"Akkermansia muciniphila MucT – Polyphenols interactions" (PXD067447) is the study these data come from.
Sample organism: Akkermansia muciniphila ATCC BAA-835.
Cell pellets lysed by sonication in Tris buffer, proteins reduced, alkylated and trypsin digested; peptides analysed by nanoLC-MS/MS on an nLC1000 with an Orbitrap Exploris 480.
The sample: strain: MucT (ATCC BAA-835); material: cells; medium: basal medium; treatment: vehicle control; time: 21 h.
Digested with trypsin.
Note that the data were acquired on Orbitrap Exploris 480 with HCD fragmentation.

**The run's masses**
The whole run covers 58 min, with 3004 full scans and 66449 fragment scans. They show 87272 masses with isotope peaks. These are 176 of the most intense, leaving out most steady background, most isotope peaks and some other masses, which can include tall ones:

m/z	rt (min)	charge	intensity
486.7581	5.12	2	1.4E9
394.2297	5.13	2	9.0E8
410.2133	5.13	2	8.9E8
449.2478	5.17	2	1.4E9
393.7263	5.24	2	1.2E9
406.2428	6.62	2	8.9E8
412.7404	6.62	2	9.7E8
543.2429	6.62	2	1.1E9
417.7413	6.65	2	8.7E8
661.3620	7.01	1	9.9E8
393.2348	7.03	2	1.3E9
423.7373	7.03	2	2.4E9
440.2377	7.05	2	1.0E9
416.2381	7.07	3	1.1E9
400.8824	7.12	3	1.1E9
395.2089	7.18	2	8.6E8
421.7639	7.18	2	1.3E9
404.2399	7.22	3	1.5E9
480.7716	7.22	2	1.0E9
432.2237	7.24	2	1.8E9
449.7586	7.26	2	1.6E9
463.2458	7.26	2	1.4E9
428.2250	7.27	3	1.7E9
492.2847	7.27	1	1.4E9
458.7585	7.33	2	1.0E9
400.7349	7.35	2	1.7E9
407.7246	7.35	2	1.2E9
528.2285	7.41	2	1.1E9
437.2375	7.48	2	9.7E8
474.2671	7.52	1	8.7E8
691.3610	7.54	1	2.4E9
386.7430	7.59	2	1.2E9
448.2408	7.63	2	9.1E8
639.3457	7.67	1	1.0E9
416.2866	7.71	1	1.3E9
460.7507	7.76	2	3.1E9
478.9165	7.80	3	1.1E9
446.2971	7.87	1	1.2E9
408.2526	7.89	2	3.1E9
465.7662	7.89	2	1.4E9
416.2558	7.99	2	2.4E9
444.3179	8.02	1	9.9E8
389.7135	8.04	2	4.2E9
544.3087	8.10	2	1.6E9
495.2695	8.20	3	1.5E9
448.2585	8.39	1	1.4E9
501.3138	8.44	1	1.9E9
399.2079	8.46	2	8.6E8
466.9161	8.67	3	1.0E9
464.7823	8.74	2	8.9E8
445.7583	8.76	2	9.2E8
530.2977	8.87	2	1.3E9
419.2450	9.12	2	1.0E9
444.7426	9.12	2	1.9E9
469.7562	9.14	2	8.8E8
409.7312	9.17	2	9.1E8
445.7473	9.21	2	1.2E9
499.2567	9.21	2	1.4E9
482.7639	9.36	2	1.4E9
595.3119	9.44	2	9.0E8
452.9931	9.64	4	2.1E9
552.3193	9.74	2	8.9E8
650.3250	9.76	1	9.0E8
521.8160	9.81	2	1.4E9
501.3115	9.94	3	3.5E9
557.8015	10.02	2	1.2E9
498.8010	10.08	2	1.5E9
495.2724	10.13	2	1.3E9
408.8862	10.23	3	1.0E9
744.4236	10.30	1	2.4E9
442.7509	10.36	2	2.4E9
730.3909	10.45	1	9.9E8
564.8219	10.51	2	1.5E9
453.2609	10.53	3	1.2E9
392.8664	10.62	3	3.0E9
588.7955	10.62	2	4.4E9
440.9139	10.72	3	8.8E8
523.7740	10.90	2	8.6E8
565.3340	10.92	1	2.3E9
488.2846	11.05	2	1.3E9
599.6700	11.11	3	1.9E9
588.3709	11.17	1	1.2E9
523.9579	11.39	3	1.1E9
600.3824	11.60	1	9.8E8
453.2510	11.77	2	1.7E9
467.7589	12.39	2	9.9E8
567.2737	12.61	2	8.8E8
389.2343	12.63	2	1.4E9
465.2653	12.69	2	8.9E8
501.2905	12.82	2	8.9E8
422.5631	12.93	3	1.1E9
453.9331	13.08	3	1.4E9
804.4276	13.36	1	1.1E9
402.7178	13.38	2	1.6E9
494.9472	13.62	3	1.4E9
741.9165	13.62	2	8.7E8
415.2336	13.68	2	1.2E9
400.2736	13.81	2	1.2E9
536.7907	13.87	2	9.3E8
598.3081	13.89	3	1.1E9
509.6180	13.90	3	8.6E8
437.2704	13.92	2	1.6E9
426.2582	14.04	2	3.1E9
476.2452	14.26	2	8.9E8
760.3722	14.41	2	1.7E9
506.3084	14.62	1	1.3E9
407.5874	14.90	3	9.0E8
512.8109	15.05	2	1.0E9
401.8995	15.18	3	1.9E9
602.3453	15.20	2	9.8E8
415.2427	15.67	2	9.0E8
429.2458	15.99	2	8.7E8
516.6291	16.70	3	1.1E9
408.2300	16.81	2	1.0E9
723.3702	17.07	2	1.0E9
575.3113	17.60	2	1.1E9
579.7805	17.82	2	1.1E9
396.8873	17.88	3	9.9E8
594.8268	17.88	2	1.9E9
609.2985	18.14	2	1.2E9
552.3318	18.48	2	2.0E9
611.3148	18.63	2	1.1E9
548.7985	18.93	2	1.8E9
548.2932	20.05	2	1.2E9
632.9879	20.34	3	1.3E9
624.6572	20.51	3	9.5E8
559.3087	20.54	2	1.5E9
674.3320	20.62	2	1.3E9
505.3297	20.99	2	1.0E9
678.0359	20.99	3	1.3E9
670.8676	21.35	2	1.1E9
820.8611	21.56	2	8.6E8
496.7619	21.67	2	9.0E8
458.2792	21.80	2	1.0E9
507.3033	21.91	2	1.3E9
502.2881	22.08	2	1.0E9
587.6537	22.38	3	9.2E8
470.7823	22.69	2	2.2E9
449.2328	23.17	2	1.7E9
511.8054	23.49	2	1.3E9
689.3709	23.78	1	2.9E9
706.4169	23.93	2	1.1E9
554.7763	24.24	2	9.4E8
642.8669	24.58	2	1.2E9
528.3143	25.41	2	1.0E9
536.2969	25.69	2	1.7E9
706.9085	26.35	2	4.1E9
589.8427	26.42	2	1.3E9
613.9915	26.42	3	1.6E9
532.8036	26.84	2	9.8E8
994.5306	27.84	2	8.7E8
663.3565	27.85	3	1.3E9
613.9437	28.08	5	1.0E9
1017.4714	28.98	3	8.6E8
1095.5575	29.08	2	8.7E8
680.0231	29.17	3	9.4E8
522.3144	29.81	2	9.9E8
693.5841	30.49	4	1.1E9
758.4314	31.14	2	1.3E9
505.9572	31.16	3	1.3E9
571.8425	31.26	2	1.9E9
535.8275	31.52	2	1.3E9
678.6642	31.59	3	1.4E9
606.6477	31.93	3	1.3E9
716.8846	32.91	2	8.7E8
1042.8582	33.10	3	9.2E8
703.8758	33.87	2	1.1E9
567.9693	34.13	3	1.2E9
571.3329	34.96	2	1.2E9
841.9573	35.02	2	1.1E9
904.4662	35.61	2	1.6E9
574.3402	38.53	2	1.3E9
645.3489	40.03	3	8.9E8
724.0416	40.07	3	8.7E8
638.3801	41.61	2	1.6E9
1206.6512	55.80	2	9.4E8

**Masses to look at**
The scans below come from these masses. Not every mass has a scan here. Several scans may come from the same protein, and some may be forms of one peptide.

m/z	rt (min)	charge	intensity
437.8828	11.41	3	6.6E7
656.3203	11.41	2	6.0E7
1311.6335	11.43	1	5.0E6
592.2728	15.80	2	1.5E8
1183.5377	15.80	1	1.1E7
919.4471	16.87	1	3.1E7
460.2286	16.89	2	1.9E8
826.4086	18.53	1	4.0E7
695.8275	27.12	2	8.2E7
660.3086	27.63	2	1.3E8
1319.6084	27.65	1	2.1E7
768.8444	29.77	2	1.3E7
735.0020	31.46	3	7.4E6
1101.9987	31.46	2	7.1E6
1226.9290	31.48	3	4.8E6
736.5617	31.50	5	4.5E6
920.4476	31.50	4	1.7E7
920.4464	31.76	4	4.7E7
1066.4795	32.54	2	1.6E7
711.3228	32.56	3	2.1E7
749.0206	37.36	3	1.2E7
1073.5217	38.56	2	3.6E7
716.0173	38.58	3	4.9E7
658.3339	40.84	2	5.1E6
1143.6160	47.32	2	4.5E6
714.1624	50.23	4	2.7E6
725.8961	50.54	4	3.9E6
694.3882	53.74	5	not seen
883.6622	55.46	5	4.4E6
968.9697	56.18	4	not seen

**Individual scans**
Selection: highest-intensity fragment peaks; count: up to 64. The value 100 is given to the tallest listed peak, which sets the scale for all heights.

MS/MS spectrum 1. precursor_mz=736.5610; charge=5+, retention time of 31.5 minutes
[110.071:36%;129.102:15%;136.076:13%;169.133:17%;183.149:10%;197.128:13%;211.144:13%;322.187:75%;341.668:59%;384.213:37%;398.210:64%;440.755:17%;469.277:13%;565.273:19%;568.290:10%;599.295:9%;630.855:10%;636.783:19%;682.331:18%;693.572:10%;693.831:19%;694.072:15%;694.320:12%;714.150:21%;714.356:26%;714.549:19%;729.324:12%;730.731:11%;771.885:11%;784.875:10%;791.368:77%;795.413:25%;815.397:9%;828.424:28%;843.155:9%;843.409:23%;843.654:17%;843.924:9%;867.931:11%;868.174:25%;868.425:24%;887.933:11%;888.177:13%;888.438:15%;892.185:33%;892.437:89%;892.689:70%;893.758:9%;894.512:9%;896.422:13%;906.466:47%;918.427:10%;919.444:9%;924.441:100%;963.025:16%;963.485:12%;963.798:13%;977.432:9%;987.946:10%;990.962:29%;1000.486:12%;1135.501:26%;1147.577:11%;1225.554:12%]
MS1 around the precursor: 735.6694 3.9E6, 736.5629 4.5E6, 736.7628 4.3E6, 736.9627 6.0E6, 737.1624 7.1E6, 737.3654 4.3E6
Peak labels: y2 = 322.187; y5 = 565.273; y6 = 694.320; y7 = 791.368; y9 = 977.432; y11 = 1135.501; y12^2 = 636.783; y22^3 = 815.397; b2 = 211.144; b7 = 795.413; b7^2 = 398.210; b12^2 = 682.331; b20^2 = 1147.577; a2 = 183.149; int(PVYAH) = 568.290; immonium H = 110.071; immonium Y = 136.076
Top candidate: IPVYAHNIPDDQIYRPSAWGLHGTADPEGADFR, very likely, 90%

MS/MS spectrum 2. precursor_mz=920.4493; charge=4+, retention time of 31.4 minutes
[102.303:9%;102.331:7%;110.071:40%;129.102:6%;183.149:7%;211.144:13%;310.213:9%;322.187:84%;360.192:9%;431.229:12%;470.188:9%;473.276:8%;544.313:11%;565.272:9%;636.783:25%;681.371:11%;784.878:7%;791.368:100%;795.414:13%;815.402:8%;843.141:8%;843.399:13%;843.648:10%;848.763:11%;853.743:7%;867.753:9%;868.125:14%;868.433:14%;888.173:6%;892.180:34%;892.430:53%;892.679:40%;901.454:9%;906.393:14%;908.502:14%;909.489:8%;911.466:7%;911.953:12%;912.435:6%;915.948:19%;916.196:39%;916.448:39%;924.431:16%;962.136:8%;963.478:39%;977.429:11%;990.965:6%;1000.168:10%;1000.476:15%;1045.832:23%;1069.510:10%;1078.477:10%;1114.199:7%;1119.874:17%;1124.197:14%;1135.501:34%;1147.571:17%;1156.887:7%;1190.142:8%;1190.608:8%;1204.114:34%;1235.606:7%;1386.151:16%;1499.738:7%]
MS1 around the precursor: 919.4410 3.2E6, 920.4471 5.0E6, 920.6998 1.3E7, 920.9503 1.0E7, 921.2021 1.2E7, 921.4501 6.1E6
Same neutral mass as scan 1, at another charge and at about the same time. The peaks in common include that scan's b20^2, y2, y5, y7, y9, y11, y12^2 and y22^3.
Peak labels: y2 = 322.187; y5 = 565.272; y7 = 791.368; y8 = 906.393; y9 = 977.429; y10 = 1078.477; y11 = 1135.501; y12^2 = 636.783; y22^3 = 815.402; y23^3 = 853.743; y25^2 = 1386.151; y25^3 = 924.431; y28^3 = 1045.832; y29^3 = 1069.510; y30^4 = 843.141; y31^3 = 1156.887; y32^4 = 892.180; b2 = 211.144; b3 = 310.213; b4 = 473.276; b5 = 544.313; b6 = 681.371; b7 = 795.414; b8 = 908.502; b11 = 1235.606; b20^2 = 1147.571; b21^2 = 1204.114; b22^3 = 848.763; b24^3 = 901.454; b26^3 = 963.478; b31^3 = 1119.874; a2 = 183.149; p-H2O^4 = 915.948; p-NH3^4 = 916.196; int(PVY) = 360.192; int(PVYA) = 431.229; int(PEGAD) = 470.188; immonium H = 110.071; y30^4 iso1 = 843.399; y30^4 iso2 = 843.648; y32^4 iso1 = 892.430; y32^4 iso2 = 892.679; p-NH3^4 iso1 = 916.448
Top candidate: IPVYAHNIPDDQIYRPSAWGLHGTADPEGADFR, near certain, 99%

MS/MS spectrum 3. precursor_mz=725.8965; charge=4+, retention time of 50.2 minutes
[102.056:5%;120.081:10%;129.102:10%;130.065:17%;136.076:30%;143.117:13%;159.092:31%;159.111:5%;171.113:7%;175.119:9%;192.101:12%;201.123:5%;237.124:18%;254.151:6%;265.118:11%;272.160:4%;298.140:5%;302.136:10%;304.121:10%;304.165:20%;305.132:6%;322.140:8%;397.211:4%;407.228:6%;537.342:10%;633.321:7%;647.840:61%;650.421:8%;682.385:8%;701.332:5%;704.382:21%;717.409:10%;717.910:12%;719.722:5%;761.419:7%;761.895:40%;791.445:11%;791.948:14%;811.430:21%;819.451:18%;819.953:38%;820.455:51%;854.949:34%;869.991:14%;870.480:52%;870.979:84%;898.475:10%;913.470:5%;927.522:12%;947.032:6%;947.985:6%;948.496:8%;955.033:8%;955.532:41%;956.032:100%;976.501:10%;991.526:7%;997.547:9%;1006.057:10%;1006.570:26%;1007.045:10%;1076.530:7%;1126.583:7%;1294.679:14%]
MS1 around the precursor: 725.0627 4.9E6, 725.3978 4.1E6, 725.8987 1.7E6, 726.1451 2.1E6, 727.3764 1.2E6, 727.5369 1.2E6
Peak labels: y1 = 175.119; y2 = 304.165; y5 = 633.321; y6 = 761.419; y7 = 898.475; y8 = 997.547; y9 = 1126.583; y11 = 1294.679; y11^2 = 647.840; y12^2 = 704.382; y13^2 = 761.895; y14^2 = 811.430; y15^2 = 854.949; y16^2 = 947.985; y17^2 = 976.501; y19^2 = 1076.530; b2 = 171.113; b6 = 537.342; b7 = 650.421; a2 = 143.117; int(GPV) = 254.151; int(PAE) = 298.140; int(SVD) = 302.136; int(DLPA) = 397.211; immonium E = 102.056; immonium W = 159.092
Top candidate: GLGPVLIVAEGWSVDLPAEVHKTLDER, near certain, 99%

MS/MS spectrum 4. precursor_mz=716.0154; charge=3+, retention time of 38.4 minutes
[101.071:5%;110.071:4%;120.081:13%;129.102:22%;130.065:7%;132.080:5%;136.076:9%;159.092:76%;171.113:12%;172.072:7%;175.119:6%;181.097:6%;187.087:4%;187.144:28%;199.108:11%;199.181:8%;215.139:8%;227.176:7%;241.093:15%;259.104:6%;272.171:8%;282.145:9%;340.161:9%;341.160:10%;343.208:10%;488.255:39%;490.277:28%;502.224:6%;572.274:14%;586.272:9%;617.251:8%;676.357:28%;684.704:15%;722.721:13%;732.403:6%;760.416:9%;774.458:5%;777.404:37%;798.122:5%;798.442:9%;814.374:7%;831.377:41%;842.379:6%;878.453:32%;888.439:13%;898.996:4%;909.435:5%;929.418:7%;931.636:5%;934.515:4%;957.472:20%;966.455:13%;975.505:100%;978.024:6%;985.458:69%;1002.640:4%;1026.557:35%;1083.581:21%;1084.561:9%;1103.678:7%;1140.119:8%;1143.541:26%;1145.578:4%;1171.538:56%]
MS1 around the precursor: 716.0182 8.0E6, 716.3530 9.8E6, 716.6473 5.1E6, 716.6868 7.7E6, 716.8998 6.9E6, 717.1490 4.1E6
Peak labels: y1 = 175.119; y2 = 272.171; y3 = 343.208; y4 = 490.277; y5 = 676.357; y6 = 777.404; y7 = 878.453; y8 = 975.505; y8^2 = 488.255; y16^2 = 966.455; b2 = 215.139; b7 = 831.377; b9 = 985.458; b10 = 1171.538; b10^2 = 586.272; b16-NH3^2 = 929.418; a2 = 187.144; a10 = 1143.541; int(PT-CO) = 171.113; int(PT-H2O) = 181.097; int(PT) = 199.108; int(PGW) = 341.160; int(DERT) = 502.224; immonium F = 120.081; immonium W = 159.092
Top candidate: TLDERTDPGWPTTWFAPR, near certain, 99%

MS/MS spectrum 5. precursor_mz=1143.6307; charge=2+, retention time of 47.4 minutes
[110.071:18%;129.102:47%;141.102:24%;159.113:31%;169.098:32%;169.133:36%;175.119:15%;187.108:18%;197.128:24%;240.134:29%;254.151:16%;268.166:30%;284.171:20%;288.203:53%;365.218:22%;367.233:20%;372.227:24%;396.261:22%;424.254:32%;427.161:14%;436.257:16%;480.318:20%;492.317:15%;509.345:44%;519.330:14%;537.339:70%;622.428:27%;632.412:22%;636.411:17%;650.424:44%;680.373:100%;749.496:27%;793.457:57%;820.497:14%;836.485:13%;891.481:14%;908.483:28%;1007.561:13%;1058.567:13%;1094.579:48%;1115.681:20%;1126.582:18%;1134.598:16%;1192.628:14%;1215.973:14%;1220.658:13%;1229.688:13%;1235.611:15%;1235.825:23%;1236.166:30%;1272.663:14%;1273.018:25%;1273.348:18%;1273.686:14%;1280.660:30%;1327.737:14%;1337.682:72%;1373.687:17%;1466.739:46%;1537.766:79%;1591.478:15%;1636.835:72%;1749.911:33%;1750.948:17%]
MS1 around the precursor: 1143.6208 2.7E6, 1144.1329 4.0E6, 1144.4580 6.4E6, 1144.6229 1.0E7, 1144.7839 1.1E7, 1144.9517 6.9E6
Relative to scan 3, this peptide measures about 614.31 Da lighter. The peaks in common include scan 3's b6 and b7. Moved by the same mass: that scan's y7 to 284.171 (y2 here), y11 to 680.373 (y6 here).
Peak labels: y2 = 284.171; y6 = 680.373; y7 = 793.457; y8 = 908.483; y9 = 1007.561; y10 = 1094.579; y11 = 1280.660; y12 = 1337.682; y13 = 1466.739; y14 = 1537.766; y15 = 1636.835; y16 = 1749.911; y20^2 = 1058.567; b5 = 424.254; b6 = 537.339; b7 = 650.424; b8 = 749.496; y1-H2O = 129.102; b6-H2O = 519.330; b7-H2O = 632.412; a5 = 396.261; a6 = 509.345; a7 = 622.428; int(PA-CO) = 141.102; int(SV-CO) = 159.113; int(PA) = 169.098; int(PV-CO) = 169.133; int(SV) = 187.108; int(PV) = 197.128; int(GPV) = 254.151; int(LGP) = 268.166; int(LGPV) = 367.233; immonium H = 110.071
Top candidate: GLGPVLIVAEGWSVDLPAEVHK, near certain, 99%

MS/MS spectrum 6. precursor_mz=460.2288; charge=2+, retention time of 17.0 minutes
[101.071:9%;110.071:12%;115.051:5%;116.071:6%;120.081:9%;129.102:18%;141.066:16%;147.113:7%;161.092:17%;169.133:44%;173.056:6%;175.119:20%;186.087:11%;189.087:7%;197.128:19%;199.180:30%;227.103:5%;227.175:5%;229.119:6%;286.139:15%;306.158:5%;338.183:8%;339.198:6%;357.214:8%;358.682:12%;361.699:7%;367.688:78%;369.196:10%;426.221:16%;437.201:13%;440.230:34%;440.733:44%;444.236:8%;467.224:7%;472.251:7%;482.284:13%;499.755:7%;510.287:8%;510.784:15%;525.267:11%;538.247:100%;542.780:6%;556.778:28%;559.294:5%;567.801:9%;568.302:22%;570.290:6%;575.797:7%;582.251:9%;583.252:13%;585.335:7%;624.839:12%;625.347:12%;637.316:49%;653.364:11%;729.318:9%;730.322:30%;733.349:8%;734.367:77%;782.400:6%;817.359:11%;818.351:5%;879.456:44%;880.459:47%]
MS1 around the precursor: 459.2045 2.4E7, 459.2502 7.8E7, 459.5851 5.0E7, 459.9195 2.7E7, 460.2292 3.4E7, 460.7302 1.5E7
Peak labels: y1 = 175.119; y2 = 306.158; y3 = 437.201; y4 = 538.247; y5 = 637.316; y6 = 734.367; y6^2 = 367.688; b2 = 115.051; b3 = 186.087; y6-H2O^2 = 358.682
Top candidate: GGAPVTMMR, near certain, 99%
Probable second peptide in the scan: LLDGVPEKSGAYK [z=3] - y1 = 147.113; b2 = 227.175; y5 = 525.267; y6 = 653.364; y7 = 782.400; y8 = 879.456

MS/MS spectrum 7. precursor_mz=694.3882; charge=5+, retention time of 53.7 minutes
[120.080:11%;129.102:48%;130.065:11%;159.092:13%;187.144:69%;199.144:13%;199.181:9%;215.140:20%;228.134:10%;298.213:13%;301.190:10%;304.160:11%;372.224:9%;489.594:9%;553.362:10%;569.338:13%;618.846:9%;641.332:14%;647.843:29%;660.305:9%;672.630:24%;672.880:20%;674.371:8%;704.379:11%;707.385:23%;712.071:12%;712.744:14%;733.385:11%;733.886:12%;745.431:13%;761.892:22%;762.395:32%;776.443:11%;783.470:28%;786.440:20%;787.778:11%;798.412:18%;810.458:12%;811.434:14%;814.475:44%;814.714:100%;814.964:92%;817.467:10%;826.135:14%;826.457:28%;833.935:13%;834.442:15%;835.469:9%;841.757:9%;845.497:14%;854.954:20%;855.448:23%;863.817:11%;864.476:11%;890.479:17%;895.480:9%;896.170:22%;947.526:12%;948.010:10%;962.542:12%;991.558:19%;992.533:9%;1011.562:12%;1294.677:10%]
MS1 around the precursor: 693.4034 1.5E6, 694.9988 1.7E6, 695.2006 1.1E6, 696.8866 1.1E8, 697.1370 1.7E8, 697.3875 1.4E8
Relative to scan 3, this peptide measures about 567.35 Da heavier. Recurring here: scan 3's y2, y11, y11^2, y12^2, y13^2, y14^2 and y15^2.
Peak labels: y2 = 304.160; y11 = 1294.677; y11^2 = 647.843; y12^2 = 704.379; y13^2 = 761.892; y14^2 = 811.434; y15^2 = 854.954; b2 = 228.134; immonium W = 159.092; y13^2 iso1 = 762.395
Top candidate: LNIVKGLGPVLIVAEGWSVDLPAEVHKTLDER, toss-up, 60%

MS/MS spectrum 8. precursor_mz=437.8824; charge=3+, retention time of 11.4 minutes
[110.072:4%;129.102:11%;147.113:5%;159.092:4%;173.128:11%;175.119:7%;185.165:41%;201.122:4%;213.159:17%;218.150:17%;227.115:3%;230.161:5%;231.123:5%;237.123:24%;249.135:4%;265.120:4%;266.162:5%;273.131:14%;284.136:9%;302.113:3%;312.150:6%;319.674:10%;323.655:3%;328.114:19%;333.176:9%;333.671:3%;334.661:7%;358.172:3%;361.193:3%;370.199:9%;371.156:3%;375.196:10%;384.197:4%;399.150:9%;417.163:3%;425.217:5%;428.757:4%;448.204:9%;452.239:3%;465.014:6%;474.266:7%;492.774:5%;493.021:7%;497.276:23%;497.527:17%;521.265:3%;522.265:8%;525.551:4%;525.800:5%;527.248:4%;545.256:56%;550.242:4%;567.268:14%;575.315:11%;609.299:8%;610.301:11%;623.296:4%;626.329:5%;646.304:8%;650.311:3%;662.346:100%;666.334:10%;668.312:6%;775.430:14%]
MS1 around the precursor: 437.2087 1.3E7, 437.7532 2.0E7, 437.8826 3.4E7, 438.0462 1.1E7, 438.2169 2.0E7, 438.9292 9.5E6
Peak labels: y1 = 147.113; y2 = 218.150; y3 = 333.176; y4 = 448.204; y5 = 545.256; y5^2 = 273.131; y6 = 646.304; y6^2 = 323.655; b2 = 266.162; b3 = 452.239; b4 = 567.268; b4^2 = 284.136; b5 = 666.334; b5^2 = 333.671; b6^2 = 384.197; y1-H2O = 129.102; y2-NH3 = 201.122; y5-H2O = 527.248; b2-NH3 = 249.135; b4-NH3 = 550.242; int(PDD) = 328.114; int(PDDA) = 399.150; immonium H = 110.072; immonium W = 159.092
Top candidate: KHWDVTPDDAK, near certain, 99%
Probable second peptide in the scan: VLSTVAER [z=2] - y1 = 175.119; b2 = 213.159; y3 = 375.196; y4 = 474.266; y5 = 575.315; y6 = 662.346; y7 = 775.430

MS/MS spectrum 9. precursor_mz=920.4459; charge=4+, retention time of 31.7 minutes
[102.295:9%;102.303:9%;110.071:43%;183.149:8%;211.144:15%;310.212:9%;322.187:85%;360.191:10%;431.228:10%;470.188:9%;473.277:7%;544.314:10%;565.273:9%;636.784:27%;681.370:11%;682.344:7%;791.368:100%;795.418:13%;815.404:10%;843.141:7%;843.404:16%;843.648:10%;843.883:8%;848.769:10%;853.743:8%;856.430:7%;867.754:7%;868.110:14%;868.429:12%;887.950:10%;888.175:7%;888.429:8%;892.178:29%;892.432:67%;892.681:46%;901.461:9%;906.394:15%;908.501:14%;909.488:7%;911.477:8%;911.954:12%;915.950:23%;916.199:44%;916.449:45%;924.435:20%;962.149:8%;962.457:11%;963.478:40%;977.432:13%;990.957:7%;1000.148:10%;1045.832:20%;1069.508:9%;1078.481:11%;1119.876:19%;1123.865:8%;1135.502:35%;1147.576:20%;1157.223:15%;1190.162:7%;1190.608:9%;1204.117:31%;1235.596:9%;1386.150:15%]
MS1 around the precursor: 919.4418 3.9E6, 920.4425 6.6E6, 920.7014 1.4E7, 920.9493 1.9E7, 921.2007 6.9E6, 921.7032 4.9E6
Same precursor as scan 2 and at about the same time. The peaks in common include that scan's y12^2, y22^3, y23^3, y25^2, y25^3, y28^3, y29^3 and y32^4.
Peak labels: y2 = 322.187; y5 = 565.273; y7 = 791.368; y8 = 906.394; y9 = 977.432; y10 = 1078.481; y11 = 1135.502; y12^2 = 636.784; y22^3 = 815.404; y23^3 = 853.743; y25^2 = 1386.150; y25^3 = 924.435; y27^3 = 1000.148; y28^3 = 1045.832; y29^3 = 1069.508; y30^3 = 1123.865; y32^4 = 892.178; b2 = 211.144; b3 = 310.212; b4 = 473.277; b5 = 544.314; b6 = 681.370; b7 = 795.418; b8 = 908.501; b11 = 1235.596; b12^2 = 682.344; b20^2 = 1147.576; b21^2 = 1204.117; b22^3 = 848.769; b24^3 = 901.461; b26^3 = 963.478; b31^3 = 1119.876; a2 = 183.149; p-H2O^4 = 915.950; p-NH3^4 = 916.199; int(PVY) = 360.191; int(PVYA) = 431.228; int(PEGAD) = 470.188; immonium H = 110.071; y32^4 iso1 = 892.432; y32^4 iso2 = 892.681; p-NH3^4 iso1 = 916.449
Top candidate: IPVYAHNIPDDQIYRPSAWGLHGTADPEGADFR, near certain, 99%

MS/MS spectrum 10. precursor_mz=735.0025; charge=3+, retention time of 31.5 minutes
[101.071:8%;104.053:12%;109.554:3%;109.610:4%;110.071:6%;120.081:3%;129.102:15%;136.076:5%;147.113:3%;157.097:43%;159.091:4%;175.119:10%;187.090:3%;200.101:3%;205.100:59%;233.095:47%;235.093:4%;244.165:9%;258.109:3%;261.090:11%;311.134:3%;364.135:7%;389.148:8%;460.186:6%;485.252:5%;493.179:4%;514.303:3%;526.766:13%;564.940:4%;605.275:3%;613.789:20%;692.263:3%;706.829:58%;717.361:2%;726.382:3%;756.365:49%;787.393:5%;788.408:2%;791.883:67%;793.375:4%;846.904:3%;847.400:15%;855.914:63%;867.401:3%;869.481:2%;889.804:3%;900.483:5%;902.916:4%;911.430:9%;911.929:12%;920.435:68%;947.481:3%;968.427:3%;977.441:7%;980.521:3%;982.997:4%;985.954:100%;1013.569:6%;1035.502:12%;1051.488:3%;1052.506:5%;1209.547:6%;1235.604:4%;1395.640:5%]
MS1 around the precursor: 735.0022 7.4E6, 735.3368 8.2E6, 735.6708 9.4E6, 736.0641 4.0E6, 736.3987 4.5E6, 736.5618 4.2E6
Peak labels: y1 = 175.119; y3 = 485.252; y8^2 = 526.766; y9^2 = 613.789; y10^2 = 706.829; y11^2 = 756.365; y12^2 = 791.883; y13^2 = 855.914; y14^2 = 920.435; y15^2 = 985.954; b2 = 233.095; b3 = 364.135; b4 = 493.179; y8-NH3 = 1035.502; y9-NH3 = 1209.547; y9-NH3^2 = 605.275; y13-H2O^2 = 846.904; y13-NH3^2 = 847.400; y14-H2O^2 = 911.430; a2 = 205.100; int(QA) = 200.101; int(EQ) = 258.109; int(ME) = 261.090; int(MEQ) = 389.148; int(MEQA) = 460.186; immonium Q = 101.071; immonium M = 104.053; immonium F = 120.081; immonium Y = 136.076; immonium W = 159.091; y14-H2O^2 iso1 = 911.929
Top candidate: TMMEQAVWC[+71.0371]PANREYFR, very likely, 90%

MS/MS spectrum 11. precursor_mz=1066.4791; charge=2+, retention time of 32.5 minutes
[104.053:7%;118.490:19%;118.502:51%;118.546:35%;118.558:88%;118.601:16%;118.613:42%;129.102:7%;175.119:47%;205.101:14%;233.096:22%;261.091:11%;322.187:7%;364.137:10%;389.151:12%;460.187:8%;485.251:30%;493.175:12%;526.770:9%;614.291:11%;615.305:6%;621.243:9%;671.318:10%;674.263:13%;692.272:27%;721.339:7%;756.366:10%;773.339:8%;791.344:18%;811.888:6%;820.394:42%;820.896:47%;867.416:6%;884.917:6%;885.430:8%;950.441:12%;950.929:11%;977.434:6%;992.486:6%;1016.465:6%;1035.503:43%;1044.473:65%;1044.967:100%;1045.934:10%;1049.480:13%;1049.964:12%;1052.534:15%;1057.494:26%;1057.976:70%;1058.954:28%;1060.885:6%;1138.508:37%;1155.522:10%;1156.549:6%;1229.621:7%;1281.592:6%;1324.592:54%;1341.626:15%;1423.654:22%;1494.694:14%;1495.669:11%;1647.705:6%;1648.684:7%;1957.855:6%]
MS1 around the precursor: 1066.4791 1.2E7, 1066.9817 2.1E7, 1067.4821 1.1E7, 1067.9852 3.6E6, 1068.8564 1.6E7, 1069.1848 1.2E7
Against scan 10, the neutral mass is about 71.04 Da lighter. Shared peaks include that scan's b2, b3, b4, y1, y3 and y8^2. Shifted by that mass, divided by the ion's charge: that scan's y10^2 to 671.318, y12^2 to 756.366, y13^2 to 820.394, y14^2 to 884.917, y15^2 to 950.441.
Peak labels: y1 = 175.119; y2 = 322.187; y3 = 485.251; y4 = 614.291; y8 = 1052.534; y8^2 = 526.770; y9 = 1155.522; y10 = 1341.626; y10^2 = 671.318; y12^2 = 756.366; y13^2 = 820.394; y14^2 = 884.917; y15^2 = 950.441; b2 = 233.096; b3 = 364.137; b4 = 493.175; b5 = 621.243; b6 = 692.272; b7 = 791.344; b8 = 977.434; b14 = 1647.705; b16 = 1957.855; y6-NH3 = 867.416; y8-NH3 = 1035.503; y9-NH3 = 1138.508; y10-NH3 = 1324.592; y11-NH3 = 1423.654; y12-NH3 = 1494.694; y13-NH3^2 = 811.888; b6-H2O = 674.263; b7-H2O = 773.339; a2 = 205.101; p-H2O^2 = 1057.494; p-NH3^2 = 1057.976; int(ME) = 261.091; int(MEQ) = 389.151; int(MEQA) = 460.187; immonium M = 104.053; y13^2 iso1 = 820.896
Top candidate: TMMEQAVWCPANREYFR, near certain, 99%

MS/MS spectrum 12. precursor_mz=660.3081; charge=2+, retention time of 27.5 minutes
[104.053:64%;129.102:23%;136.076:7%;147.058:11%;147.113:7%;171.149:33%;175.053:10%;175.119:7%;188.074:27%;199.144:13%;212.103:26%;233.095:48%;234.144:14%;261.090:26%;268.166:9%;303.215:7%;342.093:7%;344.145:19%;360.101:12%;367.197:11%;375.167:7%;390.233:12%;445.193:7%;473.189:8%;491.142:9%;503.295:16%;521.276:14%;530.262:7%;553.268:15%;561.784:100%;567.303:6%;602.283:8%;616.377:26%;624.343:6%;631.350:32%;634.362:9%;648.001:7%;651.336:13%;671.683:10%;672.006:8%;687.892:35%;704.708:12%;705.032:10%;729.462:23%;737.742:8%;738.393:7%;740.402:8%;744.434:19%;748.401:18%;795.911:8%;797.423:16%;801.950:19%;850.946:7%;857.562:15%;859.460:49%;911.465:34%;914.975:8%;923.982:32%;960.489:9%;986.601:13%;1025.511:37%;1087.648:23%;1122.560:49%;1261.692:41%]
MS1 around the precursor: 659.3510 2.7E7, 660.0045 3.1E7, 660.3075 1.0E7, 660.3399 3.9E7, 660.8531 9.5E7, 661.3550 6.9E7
Peak labels: y3 = 367.197; y4 = 530.262; y6 = 740.402; y7 = 797.423; y8 = 960.489; b2 = 175.053; a2 = 147.058; immonium Y = 136.076
Top candidate: ACANYGPLYGKY, very likely, 90%
Probable second peptide in the scan: VVPNYNLMGVSK [z=2] - y1 = 147.113; b2 = 199.144; y2 = 234.144; y4 = 390.233; y5 = 521.276; y6 = 634.362; y7 = 748.401; y8 = 911.465; y9 = 1025.511; y10 = 1122.560

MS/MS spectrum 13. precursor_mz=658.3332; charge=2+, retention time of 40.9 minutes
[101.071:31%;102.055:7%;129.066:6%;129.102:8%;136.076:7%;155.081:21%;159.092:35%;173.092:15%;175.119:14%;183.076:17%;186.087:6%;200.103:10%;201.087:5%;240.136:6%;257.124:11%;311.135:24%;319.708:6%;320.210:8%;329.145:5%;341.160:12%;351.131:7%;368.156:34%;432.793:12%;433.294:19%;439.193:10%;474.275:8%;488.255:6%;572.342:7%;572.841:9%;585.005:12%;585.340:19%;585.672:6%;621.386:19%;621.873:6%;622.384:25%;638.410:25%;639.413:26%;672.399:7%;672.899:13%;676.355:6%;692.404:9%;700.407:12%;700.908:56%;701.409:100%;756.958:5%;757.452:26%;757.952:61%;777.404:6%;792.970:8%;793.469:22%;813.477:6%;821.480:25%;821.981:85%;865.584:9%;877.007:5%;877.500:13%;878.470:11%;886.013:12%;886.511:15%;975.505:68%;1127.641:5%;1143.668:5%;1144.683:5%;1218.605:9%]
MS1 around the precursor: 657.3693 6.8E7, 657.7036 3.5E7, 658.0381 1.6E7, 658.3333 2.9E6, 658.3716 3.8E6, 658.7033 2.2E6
Against scan 4, the neutral mass is about 830.37 Da lighter. The peaks in common include that scan's y1, y5, y6, y8 and y8^2. Shifted by that mass: scan 4's b9 to 155.081 (b2 here), b10 to 341.160 (b3 here).
Peak labels: y1 = 175.119; y5 = 676.355; y6 = 777.404; y8 = 975.505; y8^2 = 488.255; y10 = 1218.605; b2 = 155.081; b3 = 341.160; immonium W = 159.092
Top candidate: PGWPTTWFAPR, near certain, 99%

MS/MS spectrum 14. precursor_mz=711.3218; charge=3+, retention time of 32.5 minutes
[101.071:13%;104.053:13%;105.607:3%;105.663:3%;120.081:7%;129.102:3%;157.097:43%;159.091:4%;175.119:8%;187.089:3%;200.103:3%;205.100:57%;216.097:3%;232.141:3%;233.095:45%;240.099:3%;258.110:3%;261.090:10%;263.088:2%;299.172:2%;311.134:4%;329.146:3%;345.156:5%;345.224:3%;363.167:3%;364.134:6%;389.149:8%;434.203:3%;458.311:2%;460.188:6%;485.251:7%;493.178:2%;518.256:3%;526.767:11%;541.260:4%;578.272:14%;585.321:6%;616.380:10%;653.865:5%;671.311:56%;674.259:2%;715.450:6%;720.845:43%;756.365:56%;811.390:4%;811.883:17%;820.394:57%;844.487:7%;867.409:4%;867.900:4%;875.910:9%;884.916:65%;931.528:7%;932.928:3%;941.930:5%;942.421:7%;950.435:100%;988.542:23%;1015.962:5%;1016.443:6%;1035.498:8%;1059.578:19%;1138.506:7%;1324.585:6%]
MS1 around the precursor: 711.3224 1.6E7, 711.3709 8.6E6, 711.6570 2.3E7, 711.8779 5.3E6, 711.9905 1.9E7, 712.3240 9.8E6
Same neutral mass as scan 11, at another charge and at about the same time. Recurring here: scan 11's y1, y3, y8^2, y10^2, y12^2, y13^2, y14^2 and y15^2.
Peak labels: y1 = 175.119; y3 = 485.251; y8^2 = 526.767; y9^2 = 578.272; y10^2 = 671.311; y11^2 = 720.845; y12^2 = 756.365; y13^2 = 820.394; y14^2 = 884.916; y15^2 = 950.435; y16^2 = 1015.962; b2 = 233.095; b3 = 364.134; b4 = 493.178; y6-NH3 = 867.409; y8-NH3 = 1035.498; y8-NH3^2 = 518.256; y9-NH3 = 1138.506; y10-NH3 = 1324.585; y13-H2O^2 = 811.390; y13-NH3^2 = 811.883; y14-H2O^2 = 875.910; y15-NH3^2 = 941.930; b6-H2O = 674.259; a2 = 205.100; int(QA) = 200.103; int(EQ-H2O) = 240.099; int(EQ) = 258.110; int(ME) = 261.090; int(MM) = 263.088; int(QAV) = 299.172; int(EQA-H2O) = 311.134; int(EQA) = 329.146; int(MEQ) = 389.149; int(MEQA) = 460.188; immonium Q = 101.071; immonium M = 104.053; immonium F = 120.081; immonium W = 159.091
Top candidate: TMMEQAVWCPANREYFR, near certain, 99%
Probable second peptide in the scan: FSQAGSEVSALLGR [z=2] - y2 = 232.141; y3 = 345.224; b3 = 363.167; b4 = 434.203; y4 = 458.311; y6 = 616.380; y7 = 715.450; y8 = 844.487; y10 = 988.542; y11 = 1059.578

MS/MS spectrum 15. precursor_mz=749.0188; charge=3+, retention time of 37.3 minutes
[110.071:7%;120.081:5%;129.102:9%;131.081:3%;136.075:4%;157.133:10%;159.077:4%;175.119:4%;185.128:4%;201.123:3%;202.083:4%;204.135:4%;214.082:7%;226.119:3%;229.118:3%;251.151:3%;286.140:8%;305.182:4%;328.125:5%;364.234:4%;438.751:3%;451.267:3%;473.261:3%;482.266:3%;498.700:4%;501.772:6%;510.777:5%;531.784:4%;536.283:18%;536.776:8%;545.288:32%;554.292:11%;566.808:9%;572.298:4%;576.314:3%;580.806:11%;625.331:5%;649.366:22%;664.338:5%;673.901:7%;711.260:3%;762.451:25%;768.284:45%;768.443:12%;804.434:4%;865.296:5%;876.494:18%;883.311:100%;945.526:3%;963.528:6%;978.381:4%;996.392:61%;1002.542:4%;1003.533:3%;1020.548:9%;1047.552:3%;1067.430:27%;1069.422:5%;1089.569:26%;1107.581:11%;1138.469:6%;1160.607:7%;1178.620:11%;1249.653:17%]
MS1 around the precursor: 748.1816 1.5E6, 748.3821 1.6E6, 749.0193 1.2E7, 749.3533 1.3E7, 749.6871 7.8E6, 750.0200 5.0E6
Peak labels: y2 = 204.135; y7 = 711.260; y8 = 768.284; y9 = 883.311; y10 = 996.392; y10^2 = 498.700; y11 = 1067.430; y12 = 1138.469; b3 = 286.140; b5 = 536.283; b6 = 649.366; b7 = 762.451; b8 = 876.494; b8^2 = 438.751; b9 = 963.528; b9^2 = 482.266; b10 = 1020.548; b10^2 = 510.777; b11 = 1107.581; b11^2 = 554.292; b12 = 1178.620; b13 = 1249.653; b13^2 = 625.331; y1-H2O = 129.102; y9-H2O = 865.296; y10-H2O = 978.381; b9-H2O^2 = 473.261; b10-H2O = 1002.542; b10-H2O^2 = 501.772; b11-H2O = 1089.569; b11-H2O^2 = 545.288; b12-H2O = 1160.607; b12-H2O^2 = 580.806; int(SA-CO) = 131.081; int(AL-CO) = 157.133; int(SA) = 159.077; int(AL) = 185.128; int(LD-CO) = 201.123; int(NS) = 202.083; int(LD) = 229.118; int(IH) = 251.151; int(IIH) = 364.234; immonium H = 110.071
Top candidate: DGIIHLINSGSAALDGCM[+15.9949]ACT[-18.0106]GK, toss-up, 40%

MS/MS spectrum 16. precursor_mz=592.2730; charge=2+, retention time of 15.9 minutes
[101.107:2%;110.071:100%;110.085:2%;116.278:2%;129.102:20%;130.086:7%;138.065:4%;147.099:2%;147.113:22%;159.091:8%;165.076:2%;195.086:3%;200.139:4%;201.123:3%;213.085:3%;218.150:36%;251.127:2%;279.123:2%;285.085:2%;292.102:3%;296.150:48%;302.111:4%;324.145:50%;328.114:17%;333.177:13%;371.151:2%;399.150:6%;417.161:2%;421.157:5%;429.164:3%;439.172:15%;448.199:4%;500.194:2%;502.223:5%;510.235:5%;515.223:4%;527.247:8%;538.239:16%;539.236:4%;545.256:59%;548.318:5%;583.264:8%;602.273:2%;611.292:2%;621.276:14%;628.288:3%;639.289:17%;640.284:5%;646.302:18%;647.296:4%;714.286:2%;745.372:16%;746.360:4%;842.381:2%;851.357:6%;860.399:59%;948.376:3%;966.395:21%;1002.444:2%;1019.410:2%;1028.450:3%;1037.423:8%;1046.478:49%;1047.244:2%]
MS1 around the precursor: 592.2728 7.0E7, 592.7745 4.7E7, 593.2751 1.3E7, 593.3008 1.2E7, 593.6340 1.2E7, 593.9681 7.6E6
Relative to scan 8, this peptide measures about 128.09 Da lighter. The peaks in common include scan 8's y1, y2, y3, y4, y5 and y6. Shifted by that mass: scan 8's b3 to 324.145 (b2 here), b4 to 439.172 (b3 here), b5 to 538.239 (b4 here).
Peak labels: y1 = 147.113; y2 = 218.150; y3 = 333.177; y4 = 448.199; y5 = 545.256; y6 = 646.302; y7 = 745.372; y8 = 860.399; y9 = 1046.478; b2 = 324.145; b3 = 439.172; b4 = 538.239; b5 = 639.289; b8 = 966.395; b9 = 1037.423; y1-H2O = 129.102; y1-NH3 = 130.086; y2-H2O = 200.139; y2-NH3 = 201.123; y5-H2O = 527.247; y6-H2O = 628.288; y8-H2O = 842.381; b3-H2O = 421.157; b5-H2O = 621.276; b8-H2O = 948.376; a2 = 296.150; a5 = 611.292; p-H2O^2 = 583.264; int(PD) = 213.085; int(WD) = 302.111; int(PDD) = 328.114; int(PDDA) = 399.150; int(TPDD) = 429.164; immonium K = 101.107; immonium H = 110.071; immonium W = 159.091
Top candidate: HWDVTPDDAK, near certain, 99%

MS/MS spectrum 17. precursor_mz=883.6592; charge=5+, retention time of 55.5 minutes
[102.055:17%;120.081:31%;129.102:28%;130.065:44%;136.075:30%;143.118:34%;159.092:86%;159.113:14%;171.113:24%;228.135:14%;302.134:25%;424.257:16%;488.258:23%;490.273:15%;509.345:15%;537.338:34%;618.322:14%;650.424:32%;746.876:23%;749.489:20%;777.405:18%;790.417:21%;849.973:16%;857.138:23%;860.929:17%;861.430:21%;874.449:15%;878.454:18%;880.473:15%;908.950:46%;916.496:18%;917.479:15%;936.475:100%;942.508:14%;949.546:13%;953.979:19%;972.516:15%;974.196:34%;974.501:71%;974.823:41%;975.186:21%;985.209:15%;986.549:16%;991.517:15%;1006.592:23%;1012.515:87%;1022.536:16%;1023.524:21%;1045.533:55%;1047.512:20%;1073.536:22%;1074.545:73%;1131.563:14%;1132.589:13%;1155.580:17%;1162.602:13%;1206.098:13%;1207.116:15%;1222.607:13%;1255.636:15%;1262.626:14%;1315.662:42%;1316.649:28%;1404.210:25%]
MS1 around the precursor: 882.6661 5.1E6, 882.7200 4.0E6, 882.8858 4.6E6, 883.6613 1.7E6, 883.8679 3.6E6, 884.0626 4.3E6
Peak labels: y4 = 490.273; y6 = 777.405; y7 = 878.454; y8^2 = 488.258; y11 = 1315.662; y15^2 = 908.950; y18^2 = 1073.536; y20^2 = 1206.098; y21^2 = 1255.636; y24^2 = 1404.210; y24^3 = 936.475; y26^3 = 1012.515; y27^3 = 1045.533; y28^3 = 1074.545; y30^3 = 1155.580; b2 = 171.113; b3 = 228.135; b5 = 424.257; b6 = 537.338; b7 = 650.424; b8 = 749.489; b11 = 1006.592; y7-NH3 = 861.430; a2 = 143.118; a6 = 509.345; int(SVD) = 302.134; immonium E = 102.055; immonium F = 120.081; immonium W = 159.092
Top candidate: GLGPVLIVAEGWSVDLPAEVHKTLDERTDPGWPTTWFAPR via the M+1 peak, near certain, 99%

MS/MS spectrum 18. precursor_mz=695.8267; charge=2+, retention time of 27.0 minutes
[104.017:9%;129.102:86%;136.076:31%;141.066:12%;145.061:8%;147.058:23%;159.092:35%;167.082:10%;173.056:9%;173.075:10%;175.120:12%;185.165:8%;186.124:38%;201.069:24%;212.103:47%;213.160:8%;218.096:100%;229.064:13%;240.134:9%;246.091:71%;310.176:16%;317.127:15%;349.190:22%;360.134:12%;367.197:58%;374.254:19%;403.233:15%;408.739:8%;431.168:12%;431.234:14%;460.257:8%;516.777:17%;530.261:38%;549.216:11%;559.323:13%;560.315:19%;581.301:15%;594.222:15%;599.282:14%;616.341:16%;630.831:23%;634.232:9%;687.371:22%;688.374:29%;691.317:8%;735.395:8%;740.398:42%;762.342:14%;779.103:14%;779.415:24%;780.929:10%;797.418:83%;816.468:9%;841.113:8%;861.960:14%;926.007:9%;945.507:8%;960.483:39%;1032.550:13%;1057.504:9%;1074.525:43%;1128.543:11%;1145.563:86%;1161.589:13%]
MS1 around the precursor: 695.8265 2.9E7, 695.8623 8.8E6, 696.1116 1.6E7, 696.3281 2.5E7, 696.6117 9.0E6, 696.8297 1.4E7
Against scan 12, the neutral mass is about 71.04 Da heavier. The peaks in common include that scan's y3, y4, y6, y7 and y8. Moved by the same mass: scan 12's b2 to 246.091.
Peak labels: y2 = 310.176; y3 = 367.197; y4 = 530.261; y6 = 740.398; y7 = 797.418; y8 = 960.483; y9 = 1074.525; y10 = 1145.563; b2 = 246.091; b3 = 317.127; b4 = 431.168; y3-H2O = 349.190; y9-NH3 = 1057.504; y10-NH3 = 1128.543; b6-NH3 = 634.232; a2 = 218.096; int(GK) = 186.124; int(C[+71.0371]AN) = 360.134; int(PLYGK) = 559.323; immonium Y = 136.076
Top candidate: AC[+71.0371]ANYGPLYGKY, likely, 75%

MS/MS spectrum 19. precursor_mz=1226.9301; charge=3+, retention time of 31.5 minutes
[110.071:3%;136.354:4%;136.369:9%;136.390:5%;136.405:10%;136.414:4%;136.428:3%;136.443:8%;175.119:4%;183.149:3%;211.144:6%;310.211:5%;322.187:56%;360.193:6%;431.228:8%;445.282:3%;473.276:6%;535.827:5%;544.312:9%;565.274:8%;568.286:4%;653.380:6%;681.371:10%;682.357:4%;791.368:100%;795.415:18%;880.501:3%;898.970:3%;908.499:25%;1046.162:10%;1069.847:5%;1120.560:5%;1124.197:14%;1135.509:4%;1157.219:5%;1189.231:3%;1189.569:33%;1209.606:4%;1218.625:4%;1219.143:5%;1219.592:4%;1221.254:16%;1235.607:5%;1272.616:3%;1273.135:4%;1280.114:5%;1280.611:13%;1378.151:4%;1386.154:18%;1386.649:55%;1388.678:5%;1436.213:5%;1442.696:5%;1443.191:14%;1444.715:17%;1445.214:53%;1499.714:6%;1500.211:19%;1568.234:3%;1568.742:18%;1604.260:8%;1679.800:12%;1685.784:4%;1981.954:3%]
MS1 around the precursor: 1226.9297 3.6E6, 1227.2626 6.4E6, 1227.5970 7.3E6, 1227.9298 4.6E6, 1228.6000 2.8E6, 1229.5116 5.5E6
The same neutral mass as scan 1, at another charge and at about the same time. Shared peaks include scan 1's b2, b7, y2, y5, y7 and y11.
Peak labels: y1 = 175.119; y2 = 322.187; y5 = 565.274; y7 = 791.368; y11 = 1135.509; y23^2 = 1280.114; y25^2 = 1386.154; y26^2 = 1442.696; y27^2 = 1499.714; y28^2 = 1568.234; y32^3 = 1189.231; b2 = 211.144; b3 = 310.211; b4 = 473.276; b5 = 544.312; b6 = 681.371; b7 = 795.415; b8 = 908.499; b11 = 1235.607; b26^2 = 1444.715; b26-NH3^2 = 1436.213; a2 = 183.149; a4 = 445.282; a6 = 653.380; a8 = 880.501; p-NH3^3 = 1221.254; int(PVY) = 360.193; int(PVYA) = 431.228; int(PVYAH) = 568.286; immonium H = 110.071; y23^2 iso1 = 1280.611; y25^2 iso1 = 1386.649; y26^2 iso1 = 1443.191; b26^2 iso1 = 1445.214; y27^2 iso1 = 1500.211
Top candidate: IPVYAHNIPDDQIYRPSAWGLHGTADPEGADFR, very likely, 90%

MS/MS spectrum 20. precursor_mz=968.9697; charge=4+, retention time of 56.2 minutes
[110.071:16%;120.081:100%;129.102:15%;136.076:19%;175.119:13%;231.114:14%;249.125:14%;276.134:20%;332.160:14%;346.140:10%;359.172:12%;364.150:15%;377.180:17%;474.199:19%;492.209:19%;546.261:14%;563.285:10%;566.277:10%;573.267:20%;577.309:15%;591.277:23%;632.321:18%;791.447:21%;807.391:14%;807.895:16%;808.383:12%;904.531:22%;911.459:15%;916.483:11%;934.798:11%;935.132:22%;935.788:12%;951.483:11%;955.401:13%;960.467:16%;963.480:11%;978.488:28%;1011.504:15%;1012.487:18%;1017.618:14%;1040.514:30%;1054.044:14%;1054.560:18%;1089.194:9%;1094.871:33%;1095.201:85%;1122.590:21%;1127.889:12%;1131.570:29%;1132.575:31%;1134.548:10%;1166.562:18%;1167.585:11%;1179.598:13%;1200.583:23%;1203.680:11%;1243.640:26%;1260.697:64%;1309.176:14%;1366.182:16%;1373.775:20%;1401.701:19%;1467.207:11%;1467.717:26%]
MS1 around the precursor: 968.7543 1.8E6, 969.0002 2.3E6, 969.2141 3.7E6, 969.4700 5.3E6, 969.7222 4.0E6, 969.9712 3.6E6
Peak labels: y1 = 175.119; y5 = 577.309; y7 = 791.447; y8 = 904.531; y9 = 1017.618; y11 = 1203.680; y12 = 1260.697; y13 = 1373.775; y17^2 = 916.483; y20^2 = 1054.044; y21^2 = 1122.590; y22^2 = 1179.598; y24^2 = 1243.640; y25^2 = 1309.176; y26^2 = 1366.182; y27^2 = 1401.701; y27^3 = 934.798; y28^2 = 1467.207; y28^3 = 978.488; y29^3 = 1011.504; y30^3 = 1040.514; y31^3 = 1094.871; y32^3 = 1127.889; b3 = 276.134; b4 = 377.180; b5 = 492.209; b6 = 591.277; b4-H2O = 359.172; b5-H2O = 474.199; b6-H2O = 573.267; a6 = 563.285; int(VM) = 231.114; int(FT) = 249.125; int(FTD-H2O) = 346.140; int(FTD) = 364.150; immonium H = 110.071; immonium F = 120.081; immonium Y = 136.076; y27^3 iso1 = 935.132; y31^3 iso1 = 1095.201; y28^2 iso1 = 1467.717
Top candidate: GAFTDVYSVMANMGANHGAFTYGHIGADILTLASMLR, near certain, 99%

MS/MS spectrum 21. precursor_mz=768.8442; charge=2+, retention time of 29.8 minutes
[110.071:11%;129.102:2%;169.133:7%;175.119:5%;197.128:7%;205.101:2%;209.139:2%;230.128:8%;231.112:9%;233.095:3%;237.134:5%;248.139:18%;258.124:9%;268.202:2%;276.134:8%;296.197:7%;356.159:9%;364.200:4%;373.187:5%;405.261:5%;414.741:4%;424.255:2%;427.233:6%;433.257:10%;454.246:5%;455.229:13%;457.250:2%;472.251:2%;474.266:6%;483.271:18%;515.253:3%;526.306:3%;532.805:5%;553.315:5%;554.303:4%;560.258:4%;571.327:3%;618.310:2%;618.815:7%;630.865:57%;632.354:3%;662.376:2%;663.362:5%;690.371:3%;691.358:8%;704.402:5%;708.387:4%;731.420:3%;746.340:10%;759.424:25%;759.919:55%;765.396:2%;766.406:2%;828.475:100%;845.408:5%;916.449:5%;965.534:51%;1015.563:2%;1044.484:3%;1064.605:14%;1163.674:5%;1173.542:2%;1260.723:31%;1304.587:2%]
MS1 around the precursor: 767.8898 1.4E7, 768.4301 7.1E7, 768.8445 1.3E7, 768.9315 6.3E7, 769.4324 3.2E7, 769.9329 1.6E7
Against scan 11, this peptide measures about 595.27 Da lighter. Recurring here: scan 11's b2 and y1. Moved by the same mass: that scan's y9 to 560.258 (y5 here), y10 to 746.340 (y6 here).
Peak labels: y1 = 175.119; y4 = 457.250; y5 = 560.258; y6 = 746.340; y7 = 845.408; y8 = 916.449; y10 = 1173.542; y11 = 1304.587; b2 = 233.095; a2 = 205.101
Top candidate: TMMEQAVWCPANR, very likely, 90%
Probable second peptide in the scan: QFPVVHPVCAVALR [z=2] - b2 = 276.134; b3 = 373.187; b4 = 472.251; b5 = 571.327; y6 = 632.354; y7 = 731.420; y8 = 828.475; y9 = 965.534; y10 = 1064.605; y11 = 1163.674; y12 = 1260.723

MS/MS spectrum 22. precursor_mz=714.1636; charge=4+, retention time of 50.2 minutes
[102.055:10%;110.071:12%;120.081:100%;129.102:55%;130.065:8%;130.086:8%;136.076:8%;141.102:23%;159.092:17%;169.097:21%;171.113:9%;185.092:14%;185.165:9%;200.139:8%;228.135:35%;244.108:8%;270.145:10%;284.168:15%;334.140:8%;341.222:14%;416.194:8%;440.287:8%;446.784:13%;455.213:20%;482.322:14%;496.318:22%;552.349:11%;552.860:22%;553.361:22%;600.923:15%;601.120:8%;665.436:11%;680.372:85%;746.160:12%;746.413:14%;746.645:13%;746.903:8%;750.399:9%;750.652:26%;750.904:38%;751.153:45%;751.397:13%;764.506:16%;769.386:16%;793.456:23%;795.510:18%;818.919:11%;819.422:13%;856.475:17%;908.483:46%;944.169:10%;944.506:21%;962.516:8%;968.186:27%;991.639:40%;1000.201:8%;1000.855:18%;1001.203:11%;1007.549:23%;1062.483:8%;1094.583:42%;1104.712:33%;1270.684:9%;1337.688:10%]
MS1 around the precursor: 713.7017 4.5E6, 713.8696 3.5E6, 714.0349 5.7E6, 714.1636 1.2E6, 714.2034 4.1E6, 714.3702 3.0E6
Relative to scan 5, the neutral mass is about 567.38 Da heavier. Shared peaks include scan 5's y2, y6, y7, y8, y9, y10 and y12. Moved by the same mass: scan 5's b5 to 991.639 (b10 here), b6 to 1104.712 (b11 here).
Peak labels: y2 = 284.168; y6 = 680.372; y7 = 793.456; y8 = 908.483; y9 = 1007.549; y10 = 1094.583; y12 = 1337.688; y14^2 = 769.386; y15^2 = 818.919; b2 = 228.135; b3 = 341.222; b4 = 440.287; b8 = 795.510; b9^2 = 446.784; b10 = 991.639; b10^2 = 496.318; b11 = 1104.712; b11^2 = 552.860; y1-H2O = 129.102; y1-NH3 = 130.086; a2 = 200.139; int(PA-CO) = 141.102; int(PA) = 169.097; int(GL) = 171.113; int(GW) = 244.108; immonium E = 102.055; immonium H = 110.071; immonium W = 159.092; b11^2 iso1 = 553.361; y15^2 iso1 = 819.422
Top candidate: LNIVKGLGPVLIVAEGWSVDLPAEVHK, near certain, 99%

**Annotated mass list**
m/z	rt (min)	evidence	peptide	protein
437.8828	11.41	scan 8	KHWDVTPDDAK	fucI
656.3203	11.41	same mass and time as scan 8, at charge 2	KHWDVTPDDAK	fucI
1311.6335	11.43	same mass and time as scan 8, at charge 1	KHWDVTPDDAK	fucI
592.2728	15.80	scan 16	HWDVTPDDAK	fucI
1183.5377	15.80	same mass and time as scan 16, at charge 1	HWDVTPDDAK	fucI
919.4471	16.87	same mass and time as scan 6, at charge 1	GGAPVTMMR	fucI
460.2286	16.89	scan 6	GGAPVTMMR	fucI
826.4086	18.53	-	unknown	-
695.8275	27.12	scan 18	AC[+71.0371]ANYGPLYGKY (uncertain)	fucI, if the peptide is right
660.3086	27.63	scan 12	ACANYGPLYGKY	fucI
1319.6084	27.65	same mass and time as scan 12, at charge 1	ACANYGPLYGKY	fucI
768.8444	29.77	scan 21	TMMEQAVWCPANR	fucI
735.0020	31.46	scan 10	TMMEQAVWC[+71.0371]PANREYFR	fucI
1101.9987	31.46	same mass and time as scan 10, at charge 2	TMMEQAVWC[+71.0371]PANREYFR	fucI
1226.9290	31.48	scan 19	IPVYAHNIPDDQIYRPSAWGLHGTADPEGADFR	fucI
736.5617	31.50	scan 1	IPVYAHNIPDDQIYRPSAWGLHGTADPEGADFR	fucI
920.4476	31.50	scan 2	IPVYAHNIPDDQIYRPSAWGLHGTADPEGADFR	fucI
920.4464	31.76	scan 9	IPVYAHNIPDDQIYRPSAWGLHGTADPEGADFR	fucI
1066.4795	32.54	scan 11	TMMEQAVWCPANREYFR	fucI
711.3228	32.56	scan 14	TMMEQAVWCPANREYFR	fucI
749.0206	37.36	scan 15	DGIIHLINSGSAALDGCM[+15.9949]ACT[-18.0106]GK (only a guess)	fucI, if the peptide is right
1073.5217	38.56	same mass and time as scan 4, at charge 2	TLDERTDPGWPTTWFAPR	fucI
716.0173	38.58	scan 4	TLDERTDPGWPTTWFAPR	fucI
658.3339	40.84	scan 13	PGWPTTWFAPR	fucI
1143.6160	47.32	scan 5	GLGPVLIVAEGWSVDLPAEVHK	fucI
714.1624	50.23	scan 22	LNIVKGLGPVLIVAEGWSVDLPAEVHK	fucI
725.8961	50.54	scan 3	GLGPVLIVAEGWSVDLPAEVHKTLDER	fucI
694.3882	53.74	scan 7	LNIVKGLGPVLIVAEGWSVDLPAEVHKTLDER (uncertain)	fucI, if the peptide is right
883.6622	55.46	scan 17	GLGPVLIVAEGWSVDLPAEVHKTLDERTDPGWPTTWFAPR via the M+1 peak	fucI
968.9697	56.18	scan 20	GAFTDVYSVMANMGANHGAFTYGHIGADILTLASMLR	fucI

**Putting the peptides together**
- Scans 1, 2, 3, 4, 5, 6, 8, 9, 10, 11, 12, 13, 14, 16, 17, 19, 20, 21 and 22: 14 peptides of L-fucose isomerase (fucI, B2UN39). These scans cover residues 414-441, 453-506 and 511-592 of its 592 residues. Scans 7, 15 and 18 may belong here too.